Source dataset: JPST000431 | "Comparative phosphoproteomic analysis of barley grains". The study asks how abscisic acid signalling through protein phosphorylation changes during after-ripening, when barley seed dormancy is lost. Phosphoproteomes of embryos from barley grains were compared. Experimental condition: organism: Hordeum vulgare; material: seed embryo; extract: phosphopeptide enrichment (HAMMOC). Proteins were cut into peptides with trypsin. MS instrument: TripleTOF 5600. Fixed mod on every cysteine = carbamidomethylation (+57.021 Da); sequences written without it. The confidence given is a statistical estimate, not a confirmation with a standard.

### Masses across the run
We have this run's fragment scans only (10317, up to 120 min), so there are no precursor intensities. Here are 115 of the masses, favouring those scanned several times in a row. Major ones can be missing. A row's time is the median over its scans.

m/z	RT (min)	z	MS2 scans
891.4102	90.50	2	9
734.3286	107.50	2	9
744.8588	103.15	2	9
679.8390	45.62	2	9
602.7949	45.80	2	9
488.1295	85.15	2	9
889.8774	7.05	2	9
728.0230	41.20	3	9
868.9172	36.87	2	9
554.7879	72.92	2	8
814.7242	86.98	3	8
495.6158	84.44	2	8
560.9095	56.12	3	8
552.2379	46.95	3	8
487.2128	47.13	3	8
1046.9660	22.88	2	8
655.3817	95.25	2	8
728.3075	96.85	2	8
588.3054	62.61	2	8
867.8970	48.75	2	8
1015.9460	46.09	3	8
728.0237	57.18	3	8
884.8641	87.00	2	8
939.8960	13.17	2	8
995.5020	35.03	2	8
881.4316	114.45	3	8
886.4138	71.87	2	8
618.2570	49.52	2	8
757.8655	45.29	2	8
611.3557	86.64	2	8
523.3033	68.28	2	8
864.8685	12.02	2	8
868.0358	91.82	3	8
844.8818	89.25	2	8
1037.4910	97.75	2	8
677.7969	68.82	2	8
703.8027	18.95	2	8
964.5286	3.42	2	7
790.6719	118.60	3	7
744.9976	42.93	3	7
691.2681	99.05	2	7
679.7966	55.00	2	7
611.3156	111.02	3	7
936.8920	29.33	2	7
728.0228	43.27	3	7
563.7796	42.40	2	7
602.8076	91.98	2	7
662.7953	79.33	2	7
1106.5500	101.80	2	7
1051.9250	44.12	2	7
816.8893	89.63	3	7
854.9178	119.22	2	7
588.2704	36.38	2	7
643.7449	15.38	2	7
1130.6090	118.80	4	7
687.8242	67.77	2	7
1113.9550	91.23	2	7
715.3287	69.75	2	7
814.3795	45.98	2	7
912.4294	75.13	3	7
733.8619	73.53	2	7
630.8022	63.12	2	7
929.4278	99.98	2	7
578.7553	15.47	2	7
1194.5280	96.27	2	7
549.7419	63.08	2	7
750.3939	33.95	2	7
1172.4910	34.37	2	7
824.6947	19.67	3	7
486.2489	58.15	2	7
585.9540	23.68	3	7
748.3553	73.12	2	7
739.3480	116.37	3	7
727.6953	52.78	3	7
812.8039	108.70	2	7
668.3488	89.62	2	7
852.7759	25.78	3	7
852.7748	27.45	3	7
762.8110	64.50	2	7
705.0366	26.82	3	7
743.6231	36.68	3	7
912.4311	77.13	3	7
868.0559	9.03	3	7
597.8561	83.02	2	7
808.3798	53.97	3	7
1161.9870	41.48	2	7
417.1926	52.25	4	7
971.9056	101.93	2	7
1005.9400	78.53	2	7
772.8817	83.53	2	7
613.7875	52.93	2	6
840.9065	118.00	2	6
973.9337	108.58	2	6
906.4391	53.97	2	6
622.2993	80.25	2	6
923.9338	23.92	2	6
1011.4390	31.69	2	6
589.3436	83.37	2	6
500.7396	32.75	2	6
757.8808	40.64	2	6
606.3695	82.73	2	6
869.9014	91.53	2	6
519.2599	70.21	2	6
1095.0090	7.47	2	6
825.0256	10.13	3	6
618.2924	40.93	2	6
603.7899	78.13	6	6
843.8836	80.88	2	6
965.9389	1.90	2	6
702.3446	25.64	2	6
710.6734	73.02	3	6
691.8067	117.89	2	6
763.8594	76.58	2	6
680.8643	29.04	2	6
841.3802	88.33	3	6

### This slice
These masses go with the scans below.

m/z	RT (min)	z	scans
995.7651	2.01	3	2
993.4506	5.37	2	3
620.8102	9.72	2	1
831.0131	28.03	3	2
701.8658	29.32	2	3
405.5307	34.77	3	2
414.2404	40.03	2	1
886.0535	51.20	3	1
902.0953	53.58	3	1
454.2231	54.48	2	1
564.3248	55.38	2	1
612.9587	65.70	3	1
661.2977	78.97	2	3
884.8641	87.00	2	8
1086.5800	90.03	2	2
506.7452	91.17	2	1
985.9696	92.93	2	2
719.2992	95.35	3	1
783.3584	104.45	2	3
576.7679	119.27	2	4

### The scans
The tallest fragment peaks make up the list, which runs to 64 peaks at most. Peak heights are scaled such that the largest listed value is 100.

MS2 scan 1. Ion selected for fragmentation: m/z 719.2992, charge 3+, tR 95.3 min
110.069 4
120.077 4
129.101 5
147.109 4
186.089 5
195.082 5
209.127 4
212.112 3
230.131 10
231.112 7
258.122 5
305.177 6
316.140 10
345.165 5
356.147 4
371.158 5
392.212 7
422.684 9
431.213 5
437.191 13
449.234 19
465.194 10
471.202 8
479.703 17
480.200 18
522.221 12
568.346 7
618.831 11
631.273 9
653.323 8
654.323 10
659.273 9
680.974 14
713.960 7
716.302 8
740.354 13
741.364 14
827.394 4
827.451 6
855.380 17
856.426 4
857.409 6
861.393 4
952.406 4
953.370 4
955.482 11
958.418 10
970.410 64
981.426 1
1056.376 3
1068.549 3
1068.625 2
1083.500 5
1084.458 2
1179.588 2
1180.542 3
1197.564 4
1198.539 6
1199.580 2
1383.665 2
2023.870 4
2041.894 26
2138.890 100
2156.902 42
Shortlist:
  QFS[Phospho]HGHGQNIDDSGFGSGTK: 90%
Matched peaks:
| m/z | ion |
|---|---|
| 110.07 | immonium H |
| 129.10 | y1-H2O |
| 258.12 | b2-H2O |
| 392.21 | y4 |
| 449.23 | y5 |
| 653.32 | y7 |
| 740.35 | y8 |
| 855.38 | y9 |
| 970.41 | y10 |
| 1083.50 | y11 |

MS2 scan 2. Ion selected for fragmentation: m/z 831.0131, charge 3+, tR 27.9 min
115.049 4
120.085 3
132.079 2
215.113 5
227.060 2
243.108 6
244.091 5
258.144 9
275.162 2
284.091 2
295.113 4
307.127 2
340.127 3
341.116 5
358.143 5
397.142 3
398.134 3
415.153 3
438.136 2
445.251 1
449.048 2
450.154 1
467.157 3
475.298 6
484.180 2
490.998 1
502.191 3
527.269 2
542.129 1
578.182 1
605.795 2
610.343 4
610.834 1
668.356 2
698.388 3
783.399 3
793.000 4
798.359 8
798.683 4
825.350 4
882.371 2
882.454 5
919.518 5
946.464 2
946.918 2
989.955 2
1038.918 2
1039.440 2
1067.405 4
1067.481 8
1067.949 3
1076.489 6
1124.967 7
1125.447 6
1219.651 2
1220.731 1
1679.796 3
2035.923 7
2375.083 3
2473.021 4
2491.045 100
Shortlist:
  GGQDGSET[Phospho]DDDDSGRPSFLSIQK: 50%
  GGQDGS[Phospho]ETDDDDSGRPSFLSIQK: 40%
Positional isomers that this scan does not fully resolve.
Matched peaks (top candidate):
| m/z | ion |
|---|---|
| 115.05 | b2 |
| 215.11 | a3 |
| 243.11 | b3 |
| 258.14 | y2-NH3 |
| 340.13 | b4-H2O |
| 341.12 | b4-NH3 |
| 397.14 | b5-H2O |
| 398.13 | b5-NH3 |
| 415.15 | b5 |
| 484.18 | b6-H2O |
| 502.19 | b6 |
| 610.34 | y11 2+ |
| 793.00 | y21 3+ |
| 798.36 | parent-H3PO4 3+ |
| 825.35 | parent-NH3 3+ |
| 919.52 | y8 |
| 989.96 | y18-H3PO4 2+ |
| 1124.97 | y20 2+ |
| 1679.80 | y15 |
| 2035.92 | y19-H3PO4 |

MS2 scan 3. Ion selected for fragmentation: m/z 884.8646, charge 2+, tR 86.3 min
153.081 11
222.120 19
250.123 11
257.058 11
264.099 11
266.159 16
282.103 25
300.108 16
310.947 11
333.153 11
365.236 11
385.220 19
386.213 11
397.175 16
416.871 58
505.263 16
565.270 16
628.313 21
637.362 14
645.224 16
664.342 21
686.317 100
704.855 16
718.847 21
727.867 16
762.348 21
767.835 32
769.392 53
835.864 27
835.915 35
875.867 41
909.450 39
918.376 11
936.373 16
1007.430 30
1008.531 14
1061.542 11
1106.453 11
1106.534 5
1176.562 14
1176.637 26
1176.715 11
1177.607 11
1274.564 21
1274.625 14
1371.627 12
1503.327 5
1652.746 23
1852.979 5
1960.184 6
Shortlist:
  [Acetyl]-S[Phospho]STPPAVAS[Phospho]PASEHTK: 40%
  [Acetyl]-SST[Phospho]PPAVAS[Phospho]PASEHTK: 35%
  [Acetyl]-SS[Phospho]TPPAVAS[Phospho]PASEHTK: 10%
Positional isomers that this scan does not fully resolve.
Matched peaks (top candidate):
| m/z | ion |
|---|---|
| 385.22 | y3 |
| 397.18 | b4-H3PO4 |
| 565.27 | b6-H3PO4 |
| 645.22 | b6-H2O |
| 664.34 | b7-H3PO4 |
| 686.32 | y13 2+ |
| 769.39 | y7 |
| 835.86 | parent-H3PO4 2+ |
| 875.87 | parent-H2O 2+ |
| 909.45 | y9-H3PO4 |
| 918.38 | y8-H2O |
| 936.37 | y8 |
| 1007.43 | y9 |
| 1274.56 | y12 |
| 1371.63 | y13 |

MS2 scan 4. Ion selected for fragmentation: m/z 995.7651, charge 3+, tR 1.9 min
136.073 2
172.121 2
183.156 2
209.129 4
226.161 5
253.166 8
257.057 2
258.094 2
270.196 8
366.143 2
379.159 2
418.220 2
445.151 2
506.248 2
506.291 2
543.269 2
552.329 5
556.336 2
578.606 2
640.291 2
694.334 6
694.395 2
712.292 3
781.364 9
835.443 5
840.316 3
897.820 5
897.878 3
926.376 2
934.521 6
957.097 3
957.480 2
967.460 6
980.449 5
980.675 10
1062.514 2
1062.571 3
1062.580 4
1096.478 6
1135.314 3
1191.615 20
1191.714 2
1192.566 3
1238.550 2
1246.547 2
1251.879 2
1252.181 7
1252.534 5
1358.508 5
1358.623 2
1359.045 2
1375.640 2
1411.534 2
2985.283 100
Shortlist:
  LRPGQPDAVQEPSTS[Phospho]DMEDASTSSSGQK: 40%
  LRPGQPDAVQEPS[Phospho]TSDMEDASTSSSGQK: 30%
  LRPGQPDAVQEPST[Phospho]SDMEDASTSSSGQK: 15%
Positional isomers that this scan does not fully resolve.
Matched peaks (top candidate):
| m/z | ion |
|---|---|
| 253.17 | b2-NH3 |
| 270.20 | b2 |
| 418.22 | b8 2+ |
| 506.25 | y5 |
| 552.33 | b5 |
| 640.29 | int(PDAVQE) |
| 694.33 | y7 |
| 781.36 | y8 |
| 835.44 | b8 |
| 840.32 | y16-H2O 2+ |
| 934.52 | b9 |
| 1062.57 | b10 |
| 1096.48 | y11 |
| 1191.62 | b11 |
| 2985.28 | parent |

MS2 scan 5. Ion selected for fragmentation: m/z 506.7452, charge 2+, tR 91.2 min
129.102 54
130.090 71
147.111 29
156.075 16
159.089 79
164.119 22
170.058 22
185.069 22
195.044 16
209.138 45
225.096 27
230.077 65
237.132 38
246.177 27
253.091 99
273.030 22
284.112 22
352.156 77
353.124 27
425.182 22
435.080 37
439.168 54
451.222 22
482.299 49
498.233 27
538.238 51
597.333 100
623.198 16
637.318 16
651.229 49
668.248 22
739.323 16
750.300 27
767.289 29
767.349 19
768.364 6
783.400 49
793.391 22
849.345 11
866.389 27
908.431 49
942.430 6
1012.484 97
Shortlist:
  DNWDHVVK: 99%
Matched peaks:
| m/z | ion |
|---|---|
| 129.10 | y1-H2O |
| 147.11 | y1 |
| 159.09 | immonium W |
| 230.08 | b2 |
| 246.18 | y2 |
| 352.16 | int(DHV) |
| 425.18 | b7-NH3 2+ |
| 439.17 | int(WDH) |
| 482.30 | y4 |
| 498.23 | parent-NH3 2+ |
| 538.24 | int(WDHV) |
| 597.33 | y5 |
| 668.25 | b5 |
| 783.40 | y6 |
| 849.35 | b7-NH3 |
| 866.39 | b7 |

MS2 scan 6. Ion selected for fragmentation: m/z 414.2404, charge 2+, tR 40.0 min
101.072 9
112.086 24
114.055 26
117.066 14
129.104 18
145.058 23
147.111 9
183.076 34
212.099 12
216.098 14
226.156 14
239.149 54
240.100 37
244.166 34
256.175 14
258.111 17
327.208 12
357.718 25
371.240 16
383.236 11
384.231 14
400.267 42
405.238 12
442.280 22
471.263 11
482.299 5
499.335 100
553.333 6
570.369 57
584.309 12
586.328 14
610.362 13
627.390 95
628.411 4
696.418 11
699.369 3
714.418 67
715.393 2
Shortlist:
  [Acetyl]-ASGAVRPK: 99%
Matched peaks:
| m/z | ion |
|---|---|
| 112.09 | immonium R-NH3 |
| 114.06 | b1 |
| 129.10 | y1-H2O |
| 147.11 | y1 |
| 183.08 | b2-H2O |
| 216.10 | int(SGA) |
| 226.16 | y2-H2O |
| 240.10 | b3-H2O |
| 244.17 | y2 |
| 256.18 | int(VR) |
| 258.11 | b3 |
| 357.72 | y7 2+ |
| 383.24 | y3-NH3 |
| 400.27 | y3 |
| 405.24 | parent-H2O 2+ |
| 482.30 | y4-NH3 |
| 499.34 | y4 |
| 570.37 | y5 |
| 584.31 | b6 |
| 610.36 | y6-NH3 |
| 627.39 | y6 |
| 696.42 | y7-H2O |
| 714.42 | y7 |

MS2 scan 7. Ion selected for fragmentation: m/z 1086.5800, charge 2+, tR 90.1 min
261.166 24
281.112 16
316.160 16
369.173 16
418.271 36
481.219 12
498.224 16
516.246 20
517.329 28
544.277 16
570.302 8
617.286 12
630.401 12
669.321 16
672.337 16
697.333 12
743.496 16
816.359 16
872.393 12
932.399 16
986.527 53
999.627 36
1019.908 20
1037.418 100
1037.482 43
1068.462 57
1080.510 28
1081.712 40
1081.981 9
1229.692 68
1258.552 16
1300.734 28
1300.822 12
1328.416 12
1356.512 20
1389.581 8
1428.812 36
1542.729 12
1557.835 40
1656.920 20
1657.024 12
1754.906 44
Shortlist:
  EAPAFVEQATEQQILVTGIK: 99%
Matched peaks:
| m/z | ion |
|---|---|
| 316.16 | int(PAF) |
| 369.17 | b4 |
| 418.27 | y4 |
| 498.22 | b5-H2O |
| 516.25 | b5 |
| 517.33 | y5 |
| 630.40 | y6 |
| 743.50 | y7 |
| 872.39 | b8 |
| 986.53 | y18 2+ |
| 999.63 | y9 |
| 1229.69 | y11 |
| 1300.73 | y12 |
| 1428.81 | y13 |
| 1542.73 | b14 |
| 1557.84 | y14 |
| 1656.92 | y15 |
| 1754.91 | b16 |

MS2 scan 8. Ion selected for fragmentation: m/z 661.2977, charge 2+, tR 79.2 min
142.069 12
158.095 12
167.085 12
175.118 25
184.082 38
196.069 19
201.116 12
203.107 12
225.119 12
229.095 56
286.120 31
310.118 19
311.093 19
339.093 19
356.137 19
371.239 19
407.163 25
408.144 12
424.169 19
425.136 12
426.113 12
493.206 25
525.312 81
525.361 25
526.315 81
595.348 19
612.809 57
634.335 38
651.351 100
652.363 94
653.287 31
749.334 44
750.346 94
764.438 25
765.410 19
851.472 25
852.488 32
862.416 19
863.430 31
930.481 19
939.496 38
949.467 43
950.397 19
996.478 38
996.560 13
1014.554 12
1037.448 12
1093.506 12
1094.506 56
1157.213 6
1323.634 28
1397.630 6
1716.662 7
Shortlist:
  NNGSSIGS[Phospho]PGPVR: 99%
Matched peaks:
| m/z | ion |
|---|---|
| 158.10 | y1-NH3 |
| 175.12 | y1 |
| 229.10 | b2 |
| 286.12 | b3 |
| 371.24 | y3 |
| 525.31 | y5 |
| 651.35 | y7-H3PO4 |
| 749.33 | y7 |
| 764.44 | y8-H3PO4 |
| 851.47 | y9-H3PO4 |
| 862.42 | y8 |
| 949.47 | y9 |
| 1093.51 | y11 |

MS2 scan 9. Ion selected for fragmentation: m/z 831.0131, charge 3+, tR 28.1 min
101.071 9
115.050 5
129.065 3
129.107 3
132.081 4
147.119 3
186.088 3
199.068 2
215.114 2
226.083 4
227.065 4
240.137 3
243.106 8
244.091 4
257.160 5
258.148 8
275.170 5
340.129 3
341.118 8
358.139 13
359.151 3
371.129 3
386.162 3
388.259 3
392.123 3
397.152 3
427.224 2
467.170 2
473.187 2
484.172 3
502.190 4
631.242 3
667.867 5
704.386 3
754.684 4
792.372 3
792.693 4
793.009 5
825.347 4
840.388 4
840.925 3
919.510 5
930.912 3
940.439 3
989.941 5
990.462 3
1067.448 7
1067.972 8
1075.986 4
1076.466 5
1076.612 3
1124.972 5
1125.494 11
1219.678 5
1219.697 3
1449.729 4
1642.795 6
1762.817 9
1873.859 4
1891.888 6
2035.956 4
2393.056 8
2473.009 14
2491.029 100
Shortlist:
  GGQDGSET[Phospho]DDDDSGRPSFLSIQK: 98%
Matched peaks:
| m/z | ion |
|---|---|
| 101.07 | immonium Q |
| 115.05 | b2 |
| 215.11 | a3 |
| 226.08 | b3-NH3 |
| 243.11 | b3 |
| 257.16 | y2-H2O |
| 258.15 | y2-NH3 |
| 275.17 | y2 |
| 340.13 | b4-H2O |
| 358.14 | b4 |
| 388.26 | y3 |
| 397.15 | b5-H2O |
| 484.17 | b6-H2O |
| 502.19 | b6 |
| 631.24 | b7 |
| 667.87 | y12 2+ |
| 825.35 | parent-NH3 3+ |
| 840.39 | y15 2+ |
| 919.51 | y8 |
| 930.91 | y16 2+ |
| 989.94 | y18-H3PO4 2+ |
| 1067.45 | y19 2+ |
| 1075.99 | y20-H3PO4 2+ |
| 1124.97 | y20 2+ |
| 1219.68 | y11 |
| 1449.73 | y13 |
| 1762.82 | y16-H3PO4 |
| 1891.89 | y17-H3PO4 |
| 2035.96 | y19-H3PO4 |
| 2491.03 | parent |

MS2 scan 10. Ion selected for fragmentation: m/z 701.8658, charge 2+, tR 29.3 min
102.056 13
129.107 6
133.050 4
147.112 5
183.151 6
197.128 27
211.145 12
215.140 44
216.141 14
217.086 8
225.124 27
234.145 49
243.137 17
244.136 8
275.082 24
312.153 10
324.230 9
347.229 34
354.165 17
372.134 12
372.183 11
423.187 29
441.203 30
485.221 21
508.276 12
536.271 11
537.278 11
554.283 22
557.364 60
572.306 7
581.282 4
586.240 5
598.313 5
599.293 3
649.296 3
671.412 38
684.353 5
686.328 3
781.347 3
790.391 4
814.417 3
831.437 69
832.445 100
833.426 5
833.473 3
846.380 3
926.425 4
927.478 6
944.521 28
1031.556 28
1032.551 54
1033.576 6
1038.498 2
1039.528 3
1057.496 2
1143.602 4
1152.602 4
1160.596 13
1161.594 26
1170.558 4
Shortlist:
  ELESICNPIISK: 80%
  ELESLCNPIISK: 20%
The sequence fits with Ile and with Leu.
Matched peaks (top candidate):
| m/z | ion |
|---|---|
| 102.06 | a1 |
| 147.11 | y1 |
| 183.15 | int(PI-CO) |
| 211.15 | int(PI) |
| 215.14 | a2 |
| 225.12 | b2-H2O |
| 234.15 | y2 |
| 243.14 | b2 |
| 275.08 | int(CN) |
| 324.23 | int(PII) |
| 347.23 | y3 |
| 354.17 | b3-H2O |
| 372.13 | int(CNP) |
| 372.18 | b3 |
| 441.20 | b4-H2O |
| 485.22 | int(ICNP) |
| 554.28 | b5-H2O |
| 557.36 | y5 |
| 671.41 | y6 |
| 814.42 | y7-NH3 |
| 831.44 | y7 |
| 846.38 | b7 |
| 944.52 | y8 |
| 1031.56 | y9 |
| 1038.50 | b9-H2O |
| 1160.60 | y10 |

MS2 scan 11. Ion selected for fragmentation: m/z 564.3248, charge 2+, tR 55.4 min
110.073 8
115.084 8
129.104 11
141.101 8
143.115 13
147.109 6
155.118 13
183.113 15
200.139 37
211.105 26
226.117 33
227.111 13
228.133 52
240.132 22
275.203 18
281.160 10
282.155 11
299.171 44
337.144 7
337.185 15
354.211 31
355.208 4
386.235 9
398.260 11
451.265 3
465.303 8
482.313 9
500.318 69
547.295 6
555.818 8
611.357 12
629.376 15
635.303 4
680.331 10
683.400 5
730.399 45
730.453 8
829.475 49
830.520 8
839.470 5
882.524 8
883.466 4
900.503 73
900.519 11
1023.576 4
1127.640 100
Shortlist:
  NLAVTEPQKK: 99%
Matched peaks:
| m/z | ion |
|---|---|
| 200.14 | a2 |
| 211.11 | b2-NH3 |
| 226.12 | int(PQ) |
| 228.13 | b2 |
| 275.20 | y2 |
| 281.16 | b3-H2O |
| 299.17 | b3 |
| 354.21 | int(PQK) |
| 386.24 | y3-NH3 |
| 500.32 | y4 |
| 555.82 | parent-NH3 2+ |
| 611.36 | y5-H2O |
| 730.40 | y6 |
| 829.48 | y7 |
| 900.52 | y8 |
| 1127.64 | parent |

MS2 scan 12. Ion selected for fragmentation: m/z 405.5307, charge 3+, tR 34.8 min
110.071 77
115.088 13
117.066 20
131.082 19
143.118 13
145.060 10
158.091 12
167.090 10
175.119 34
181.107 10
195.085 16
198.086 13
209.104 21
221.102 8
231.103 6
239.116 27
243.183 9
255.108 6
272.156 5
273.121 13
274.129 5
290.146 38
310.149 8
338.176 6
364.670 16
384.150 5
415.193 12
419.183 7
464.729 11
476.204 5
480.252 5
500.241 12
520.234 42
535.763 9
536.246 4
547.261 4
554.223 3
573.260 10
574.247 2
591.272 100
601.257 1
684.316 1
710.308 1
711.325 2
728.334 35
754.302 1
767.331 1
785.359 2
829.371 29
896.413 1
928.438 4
Shortlist:
  GSAAVTHATEDR: 99%
Matched peaks:
| m/z | ion |
|---|---|
| 110.07 | immonium H |
| 117.07 | a2 |
| 145.06 | b2 |
| 158.09 | y1-NH3 |
| 175.12 | y1 |
| 181.11 | int(HA-CO) |
| 198.09 | b3-H2O |
| 209.10 | int(HA) |
| 273.12 | y2-NH3 |
| 290.15 | y2 |
| 310.15 | int(THA) |
| 364.67 | y6 2+ |
| 415.19 | y7 2+ |
| 419.18 | y3 |
| 464.73 | y8 2+ |
| 500.24 | y9 2+ |
| 520.23 | y4 |
| 535.76 | y10 2+ |
| 573.26 | y5-H2O |
| 574.25 | y5-NH3 |
| 591.27 | y5 |
| 710.31 | y6-H2O |
| 728.33 | y6 |
| 829.37 | y7 |
| 928.44 | y8 |

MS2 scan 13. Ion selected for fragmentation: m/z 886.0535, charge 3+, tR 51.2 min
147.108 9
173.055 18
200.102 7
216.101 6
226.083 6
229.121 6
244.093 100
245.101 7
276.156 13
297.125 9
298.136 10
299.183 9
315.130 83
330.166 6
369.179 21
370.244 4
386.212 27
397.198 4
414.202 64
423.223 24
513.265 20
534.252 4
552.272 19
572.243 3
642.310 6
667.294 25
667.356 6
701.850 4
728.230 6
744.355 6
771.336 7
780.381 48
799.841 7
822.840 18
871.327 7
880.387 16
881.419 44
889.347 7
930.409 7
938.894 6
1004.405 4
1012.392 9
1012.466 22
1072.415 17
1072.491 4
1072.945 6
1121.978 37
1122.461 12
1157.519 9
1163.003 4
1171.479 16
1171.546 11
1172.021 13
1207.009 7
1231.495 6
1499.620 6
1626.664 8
Shortlist:
  DGAAVVEEEKEEDNEMTLDEFEK: 99%
Matched peaks:
| m/z | ion |
|---|---|
| 173.06 | b2 |
| 200.10 | int(GAA) |
| 216.10 | a3 |
| 226.08 | b3-H2O |
| 244.09 | b3 |
| 276.16 | y2 |
| 297.13 | b4-H2O |
| 315.13 | b4 |
| 330.17 | int(TLD) |
| 414.20 | b5 |
| 423.22 | y3 |
| 513.27 | b6 |
| 534.25 | y4-H2O |
| 552.27 | y4 |
| 642.31 | b7 |
| 667.29 | y5 |
| 780.38 | y6 |
| 822.84 | b15 2+ |
| 880.39 | parent-NH3 3+ |
| 881.42 | y7 |
| 938.89 | b17 2+ |
| 1012.47 | y8 |
| 1121.98 | y18 2+ |
| 1157.52 | b11 |
| 1163.00 | y19-NH3 2+ |
| 1499.62 | y12 |
| 1626.66 | b15-H2O |

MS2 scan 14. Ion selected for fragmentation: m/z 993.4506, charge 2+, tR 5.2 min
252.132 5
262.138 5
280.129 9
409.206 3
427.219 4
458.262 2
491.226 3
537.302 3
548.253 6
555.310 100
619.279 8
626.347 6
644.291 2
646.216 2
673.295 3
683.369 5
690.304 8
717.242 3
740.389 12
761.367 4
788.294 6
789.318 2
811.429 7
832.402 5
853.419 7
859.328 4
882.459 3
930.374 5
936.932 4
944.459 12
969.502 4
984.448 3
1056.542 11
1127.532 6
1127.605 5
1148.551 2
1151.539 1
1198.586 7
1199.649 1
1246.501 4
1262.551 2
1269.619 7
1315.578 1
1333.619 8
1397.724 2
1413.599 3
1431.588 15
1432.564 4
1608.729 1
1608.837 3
Shortlist:
  [Acetyl]-AS[Phospho]PPNGAAAASSAAGGAPPVDK: 99%
Matched peaks:
| m/z | ion |
|---|---|
| 262.14 | y2 |
| 280.13 | b3-H3PO4 |
| 409.21 | int(PPVD) |
| 458.26 | y4 |
| 491.23 | b5-H3PO4 |
| 537.30 | y5-H2O |
| 548.25 | b6-H3PO4 |
| 555.31 | y5 |
| 619.28 | b7-H3PO4 |
| 626.35 | y6 |
| 646.22 | b6 |
| 683.37 | y7 |
| 690.30 | b8-H3PO4 |
| 717.24 | b7 |
| 740.39 | y8 |
| 761.37 | b9-H3PO4 |
| 788.29 | b8 |
| 811.43 | y9 |
| 832.40 | b10-H3PO4 |
| 853.42 | y20 2+ |
| 859.33 | b9 |
| 882.46 | y10 |
| 930.37 | b10 |
| 936.93 | y21 2+ |
| 944.46 | parent-H3PO4 2+ |
| 969.50 | y11 |
| 984.45 | parent-H2O 2+ |
| 1056.54 | y12 |
| 1148.55 | b14-H3PO4 |
| 1198.59 | y14 |
| 1246.50 | b14 |
| 1262.55 | b16-H3PO4 |
| 1269.62 | y15 |
| 1333.62 | b17-H3PO4 |
| 1397.72 | y17 |
| 1413.60 | b17-H2O |
| 1431.59 | b17 |

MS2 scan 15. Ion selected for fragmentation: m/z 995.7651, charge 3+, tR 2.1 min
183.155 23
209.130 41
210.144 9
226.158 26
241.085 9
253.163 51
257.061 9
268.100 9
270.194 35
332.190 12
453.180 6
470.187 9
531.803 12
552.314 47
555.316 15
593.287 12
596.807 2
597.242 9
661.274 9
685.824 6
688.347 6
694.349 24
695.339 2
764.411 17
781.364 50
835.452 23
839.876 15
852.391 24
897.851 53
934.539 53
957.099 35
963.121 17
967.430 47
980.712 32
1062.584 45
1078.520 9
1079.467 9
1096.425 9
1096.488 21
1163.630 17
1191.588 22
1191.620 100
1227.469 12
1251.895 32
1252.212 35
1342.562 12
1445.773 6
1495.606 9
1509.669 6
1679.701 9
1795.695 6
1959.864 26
Shortlist:
  LRPGQPDAVQEPSTS[Phospho]DMEDASTSSSGQK: 45%
  LRPGQPDAVQEPS[Phospho]TSDMEDASTSSSGQK: 30%
  LRPGQPDAVQEPST[Phospho]SDMEDASTSSSGQK: 20%
Positional isomers that this scan does not fully resolve.
Matched peaks (top candidate):
| m/z | ion |
|---|---|
| 253.16 | b2-NH3 |
| 270.19 | b2 |
| 332.19 | y3 |
| 593.29 | y6 |
| 688.35 | b13 2+ |
| 694.35 | y7 |
| 764.41 | b7 |
| 781.36 | y8 |
| 835.45 | b8 |
| 852.39 | y9 |
| 897.85 | y17 2+ |
| 963.12 | parent-H3PO4 3+ |
| 967.43 | y10 |
| 1062.58 | b10 |
| 1079.47 | y11-NH3 |
| 1096.49 | y11 |
| 1163.63 | a11 |
| 1191.62 | b11 |
| 1342.56 | y13 |

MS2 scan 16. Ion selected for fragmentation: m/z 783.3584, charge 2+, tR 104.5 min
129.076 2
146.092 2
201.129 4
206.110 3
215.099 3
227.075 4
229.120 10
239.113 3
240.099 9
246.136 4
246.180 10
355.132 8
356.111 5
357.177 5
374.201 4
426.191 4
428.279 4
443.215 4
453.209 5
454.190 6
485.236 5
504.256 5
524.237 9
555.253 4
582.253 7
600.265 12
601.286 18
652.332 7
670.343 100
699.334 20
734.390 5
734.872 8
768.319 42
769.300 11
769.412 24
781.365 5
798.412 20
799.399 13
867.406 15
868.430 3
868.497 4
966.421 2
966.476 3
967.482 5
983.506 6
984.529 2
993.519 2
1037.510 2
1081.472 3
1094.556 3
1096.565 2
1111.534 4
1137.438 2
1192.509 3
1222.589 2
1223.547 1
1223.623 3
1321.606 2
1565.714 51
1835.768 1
Shortlist:
  VEQQDVVPS[Phospho]EEVK: 99%
Matched peaks:
| m/z | ion |
|---|---|
| 229.12 | b2 |
| 246.18 | y2 |
| 357.18 | b3 |
| 485.24 | b4 |
| 582.25 | b5-H2O |
| 600.27 | b5 |
| 670.34 | y6-H3PO4 |
| 699.33 | b6 |
| 768.32 | y6 |
| 769.41 | y7-H3PO4 |
| 781.37 | b7-NH3 |
| 798.41 | b7 |
| 983.51 | y9-H3PO4 |
| 1081.47 | y9 |
| 1192.51 | y10-NH3 |
| 1565.71 | parent |

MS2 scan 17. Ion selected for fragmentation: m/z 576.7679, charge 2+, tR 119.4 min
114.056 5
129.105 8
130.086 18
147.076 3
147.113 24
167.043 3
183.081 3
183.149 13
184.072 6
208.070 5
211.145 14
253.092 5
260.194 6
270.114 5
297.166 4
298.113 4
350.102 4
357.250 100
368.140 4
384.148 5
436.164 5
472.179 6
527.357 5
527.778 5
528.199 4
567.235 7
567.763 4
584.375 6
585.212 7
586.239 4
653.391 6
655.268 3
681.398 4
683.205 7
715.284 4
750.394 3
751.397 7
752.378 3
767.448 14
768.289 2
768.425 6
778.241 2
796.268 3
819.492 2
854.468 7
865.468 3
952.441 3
Shortlist:
  [Acetyl]-ASSNS[Phospho]GGIPIK: 65%
  [Acetyl]-ASS[Phospho]NSGGIPIK: 30%
Positional isomers that this scan does not fully resolve.
Matched peaks (top candidate):
| m/z | ion |
|---|---|
| 114.06 | b1 |
| 130.09 | y1-NH3 |
| 147.11 | y1 |
| 183.15 | int(IP-CO) |
| 211.15 | int(IP) |
| 260.19 | y2 |
| 357.25 | y3 |
| 384.15 | b4-H2O |
| 527.36 | y5 |
| 527.78 | parent-H3PO4 2+ |
| 528.20 | b6-H3PO4 |
| 567.76 | parent-H2O 2+ |
| 584.38 | y6 |
| 653.39 | y7-H3PO4 |
| 683.21 | b7 |
| 767.45 | y8-H3PO4 |
| 854.47 | y9-H3PO4 |
| 952.44 | y9 |

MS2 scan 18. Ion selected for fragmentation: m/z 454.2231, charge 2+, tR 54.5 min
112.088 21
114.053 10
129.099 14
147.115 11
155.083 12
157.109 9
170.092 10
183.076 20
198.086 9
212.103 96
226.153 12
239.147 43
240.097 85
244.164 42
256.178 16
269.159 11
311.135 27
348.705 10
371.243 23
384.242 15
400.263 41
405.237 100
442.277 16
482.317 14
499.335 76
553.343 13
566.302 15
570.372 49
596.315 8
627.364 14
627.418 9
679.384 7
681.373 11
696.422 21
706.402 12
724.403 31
Compared with scan 6, this peptide measures about 79.97 Da heavier. The peaks in common include scan 6's b1, y1, y2, y3, y4 and y5.
Shortlist:
  [Acetyl]-AS[Phospho]GAVRPK: 99%
Matched peaks:
| m/z | ion |
|---|---|
| 112.09 | immonium R-NH3 |
| 114.05 | b1 |
| 147.12 | y1 |
| 183.08 | b2-H3PO4 |
| 226.15 | y2-H2O |
| 240.10 | b3-H3PO4 |
| 244.16 | y2 |
| 311.14 | b4-H3PO4 |
| 348.71 | y7-H3PO4 2+ |
| 400.26 | y3 |
| 405.24 | parent-H3PO4 2+ |
| 482.32 | y4-NH3 |
| 499.34 | y4 |
| 553.34 | y5-NH3 |
| 566.30 | b6-H3PO4 |
| 570.37 | y5 |
| 696.42 | y7-H3PO4 |

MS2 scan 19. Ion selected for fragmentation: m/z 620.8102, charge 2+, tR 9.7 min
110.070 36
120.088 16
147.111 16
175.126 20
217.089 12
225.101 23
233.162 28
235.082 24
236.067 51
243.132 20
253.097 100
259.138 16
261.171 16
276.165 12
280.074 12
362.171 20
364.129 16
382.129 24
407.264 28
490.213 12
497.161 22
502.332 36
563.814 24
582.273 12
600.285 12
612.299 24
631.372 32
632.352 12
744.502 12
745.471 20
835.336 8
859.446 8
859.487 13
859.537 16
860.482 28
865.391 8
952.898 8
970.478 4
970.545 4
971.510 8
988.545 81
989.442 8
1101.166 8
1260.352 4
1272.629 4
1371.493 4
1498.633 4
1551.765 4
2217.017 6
Shortlist:
  DHEDIELLTR: 99%
Matched peaks:
| m/z | ion |
|---|---|
| 110.07 | immonium H |
| 225.10 | a2 |
| 235.08 | b2-H2O |
| 243.13 | int(IE) |
| 253.10 | b2 |
| 259.14 | y2-NH3 |
| 276.17 | y2 |
| 364.13 | b3-H2O |
| 382.13 | b3 |
| 497.16 | b4 |
| 502.33 | y4 |
| 612.30 | parent-NH3 2+ |
| 631.37 | y5 |
| 859.49 | y7 |
| 971.51 | y8-NH3 |
| 988.55 | y8 |

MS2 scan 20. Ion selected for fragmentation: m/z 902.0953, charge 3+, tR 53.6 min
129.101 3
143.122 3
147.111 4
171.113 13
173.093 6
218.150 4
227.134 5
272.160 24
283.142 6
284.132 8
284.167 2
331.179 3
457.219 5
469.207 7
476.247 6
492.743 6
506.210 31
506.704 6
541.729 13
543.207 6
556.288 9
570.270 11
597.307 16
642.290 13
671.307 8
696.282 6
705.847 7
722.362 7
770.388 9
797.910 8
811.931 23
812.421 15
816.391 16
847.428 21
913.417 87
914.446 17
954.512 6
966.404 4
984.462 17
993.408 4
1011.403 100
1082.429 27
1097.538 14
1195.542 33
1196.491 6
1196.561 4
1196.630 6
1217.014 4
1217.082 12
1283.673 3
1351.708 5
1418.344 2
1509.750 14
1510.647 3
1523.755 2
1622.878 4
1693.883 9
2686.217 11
Shortlist:
  VATPANWKPGECVVIAPGVS[Phospho]DEEAK: 90%
Matched peaks:
| m/z | ion |
|---|---|
| 129.10 | y1-H2O |
| 147.11 | y1 |
| 171.11 | b2 |
| 173.09 | int(AT) |
| 218.15 | y2 |
| 272.16 | b3 |
| 283.14 | int(PAN) |
| 457.22 | y9-H3PO4 2+ |
| 492.74 | y10-H3PO4 2+ |
| 506.21 | y9 2+ |
| 541.73 | y10 2+ |
| 642.29 | int(PGECVV) |
| 705.85 | b13 2+ |
| 722.36 | b7-H2O |
| 811.93 | b15 2+ |
| 847.43 | b16 2+ |
| 913.42 | y9-H3PO4 |
| 984.46 | y10-H3PO4 |
| 993.41 | y9-H2O |
| 1011.40 | y9 |
| 1082.43 | y10 |
| 1097.54 | y11-H3PO4 |
| 1195.54 | y11 |
| 1196.63 | y12-H3PO4 |
| 1217.08 | y22 2+ |
| 1509.75 | b14 |
| 1693.88 | b16 |

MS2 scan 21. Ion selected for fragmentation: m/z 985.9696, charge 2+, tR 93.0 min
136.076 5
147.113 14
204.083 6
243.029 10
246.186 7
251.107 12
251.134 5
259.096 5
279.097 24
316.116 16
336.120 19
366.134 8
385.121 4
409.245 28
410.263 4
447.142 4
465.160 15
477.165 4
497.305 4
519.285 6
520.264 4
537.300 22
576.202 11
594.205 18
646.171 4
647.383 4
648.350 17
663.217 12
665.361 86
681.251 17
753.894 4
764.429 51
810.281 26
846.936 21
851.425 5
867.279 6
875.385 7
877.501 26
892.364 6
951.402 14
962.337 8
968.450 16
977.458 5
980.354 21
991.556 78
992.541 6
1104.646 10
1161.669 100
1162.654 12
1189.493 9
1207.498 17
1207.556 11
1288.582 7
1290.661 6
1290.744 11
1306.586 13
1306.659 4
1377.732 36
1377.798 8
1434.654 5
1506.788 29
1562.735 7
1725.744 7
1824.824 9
Shortlist:
  DYGEQSEGLNIVQEYVK: 95%
Matched peaks:
| m/z | ion |
|---|---|
| 136.08 | immonium Y |
| 147.11 | y1 |
| 251.11 | a2 |
| 279.10 | b2 |
| 336.12 | b3 |
| 409.25 | y3 |
| 447.14 | b4-H2O |
| 465.16 | b4 |
| 576.20 | b5-NH3 |
| 663.22 | b6-NH3 |
| 753.89 | y13 2+ |
| 846.94 | y15 2+ |
| 977.46 | parent-NH3 2+ |
| 992.54 | y8 |
| 1162.65 | y10 |
| 1189.49 | b11-NH3 |
| 1288.58 | b12-NH3 |
| 1506.79 | y13 |
| 1725.74 | b15 |
| 1824.82 | b16 |

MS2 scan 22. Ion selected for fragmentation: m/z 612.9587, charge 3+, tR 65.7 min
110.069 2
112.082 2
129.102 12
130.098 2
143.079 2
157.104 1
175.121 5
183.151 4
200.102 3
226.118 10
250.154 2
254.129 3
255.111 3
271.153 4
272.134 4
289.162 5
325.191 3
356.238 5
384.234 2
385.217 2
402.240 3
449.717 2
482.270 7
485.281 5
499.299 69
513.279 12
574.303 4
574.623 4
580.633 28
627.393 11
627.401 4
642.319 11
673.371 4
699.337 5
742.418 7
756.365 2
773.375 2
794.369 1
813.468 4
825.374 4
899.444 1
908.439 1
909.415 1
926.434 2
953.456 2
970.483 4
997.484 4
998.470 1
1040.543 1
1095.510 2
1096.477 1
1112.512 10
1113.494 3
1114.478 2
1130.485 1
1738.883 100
Shortlist:
  RNLEEGGS[Phospho]TADKPINR: 70%
  RNLEEGGST[Phospho]ADKPINR: 20%
  RNLEEGGS[Phospho]TADKPLNR: 10%
Matched peaks (top candidate):
| m/z | ion |
|---|---|
| 175.12 | y1 |
| 250.15 | y4 2+ |
| 254.13 | b2-NH3 |
| 271.15 | b2 |
| 272.13 | y2-NH3 |
| 289.16 | y2 |
| 356.24 | a3 |
| 384.23 | b3 |
| 385.22 | y3-NH3 |
| 402.24 | y3 |
| 482.27 | y4-NH3 |
| 485.28 | a4 |
| 499.30 | y4 |
| 513.28 | b4 |
| 627.39 | y5 |
| 642.32 | b5 |
| 699.34 | b6 |
| 742.42 | y6 |
| 756.37 | b7 |
| 813.47 | y7 |
| 825.37 | b8-H3PO4 |
| 926.43 | b9-H3PO4 |
| 997.48 | b10-H3PO4 |
| 1040.54 | y10-H3PO4 |
| 1112.51 | b11-H3PO4 |

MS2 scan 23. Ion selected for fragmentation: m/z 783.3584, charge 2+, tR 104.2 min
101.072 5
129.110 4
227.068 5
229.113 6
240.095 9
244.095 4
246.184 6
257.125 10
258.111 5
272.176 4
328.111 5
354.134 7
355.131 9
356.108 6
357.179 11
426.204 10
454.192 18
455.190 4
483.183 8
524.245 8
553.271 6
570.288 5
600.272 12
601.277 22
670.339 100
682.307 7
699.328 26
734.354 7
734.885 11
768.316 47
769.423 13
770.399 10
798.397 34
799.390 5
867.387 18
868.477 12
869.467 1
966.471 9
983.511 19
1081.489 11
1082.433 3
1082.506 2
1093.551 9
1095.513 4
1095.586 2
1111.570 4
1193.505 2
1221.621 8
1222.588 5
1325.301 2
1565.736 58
The same precursor as scan 16 and at about the same time. Shared peaks include scan 16's b3, b5, b6, b7, y2, y6 and y9.
Shortlist:
  VEQQDVVPS[Phospho]EEVK: 99%
Matched peaks:
| m/z | ion |
|---|---|
| 101.07 | immonium Q |
| 244.10 | int(QD) |
| 246.18 | y2 |
| 257.13 | int(QQ) |
| 258.11 | int(EQ) |
| 357.18 | b3 |
| 600.27 | b5 |
| 670.34 | y6-H3PO4 |
| 682.31 | b6-NH3 |
| 699.33 | b6 |
| 768.32 | y6 |
| 769.42 | y7-H3PO4 |
| 798.40 | b7 |
| 867.39 | y7 |
| 868.48 | y8-H3PO4 |
| 966.47 | y8 |
| 983.51 | y9-H3PO4 |
| 1081.49 | y9 |
| 1111.57 | y10-H3PO4 |
| 1222.59 | b11-H3PO4 |

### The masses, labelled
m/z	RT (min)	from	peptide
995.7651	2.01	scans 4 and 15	LRPGQPDAVQEPSTS[Phospho]DMEDASTSSSGQK (site uncertain)
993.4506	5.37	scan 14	[Acetyl]-AS[Phospho]PPNGAAAASSAAGGAPPVDK
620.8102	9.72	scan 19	DHEDIELLTR
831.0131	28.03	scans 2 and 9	GGQDGSET[Phospho]DDDDSGRPSFLSIQK
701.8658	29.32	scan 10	ELESICNPIISK (I or L uncertain)
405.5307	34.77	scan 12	GSAAVTHATEDR
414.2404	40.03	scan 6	[Acetyl]-ASGAVRPK
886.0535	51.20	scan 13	DGAAVVEEEKEEDNEMTLDEFEK
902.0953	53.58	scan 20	VATPANWKPGECVVIAPGVS[Phospho]DEEAK
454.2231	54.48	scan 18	[Acetyl]-AS[Phospho]GAVRPK
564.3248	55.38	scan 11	NLAVTEPQKK
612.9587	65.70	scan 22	RNLEEGGS[Phospho]TADKPINR (site uncertain)
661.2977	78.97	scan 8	NNGSSIGS[Phospho]PGPVR
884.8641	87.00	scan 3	[Acetyl]-S[Phospho]STPPAVAS[Phospho]PASEHTK (site uncertain)
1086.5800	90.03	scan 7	EAPAFVEQATEQQILVTGIK
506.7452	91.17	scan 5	DNWDHVVK
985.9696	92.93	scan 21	DYGEQSEGLNIVQEYVK
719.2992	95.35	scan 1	QFS[Phospho]HGHGQNIDDSGFGSGTK
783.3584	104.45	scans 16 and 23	VEQQDVVPS[Phospho]EEVK
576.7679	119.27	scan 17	[Acetyl]-ASSNS[Phospho]GGIPIK (site uncertain)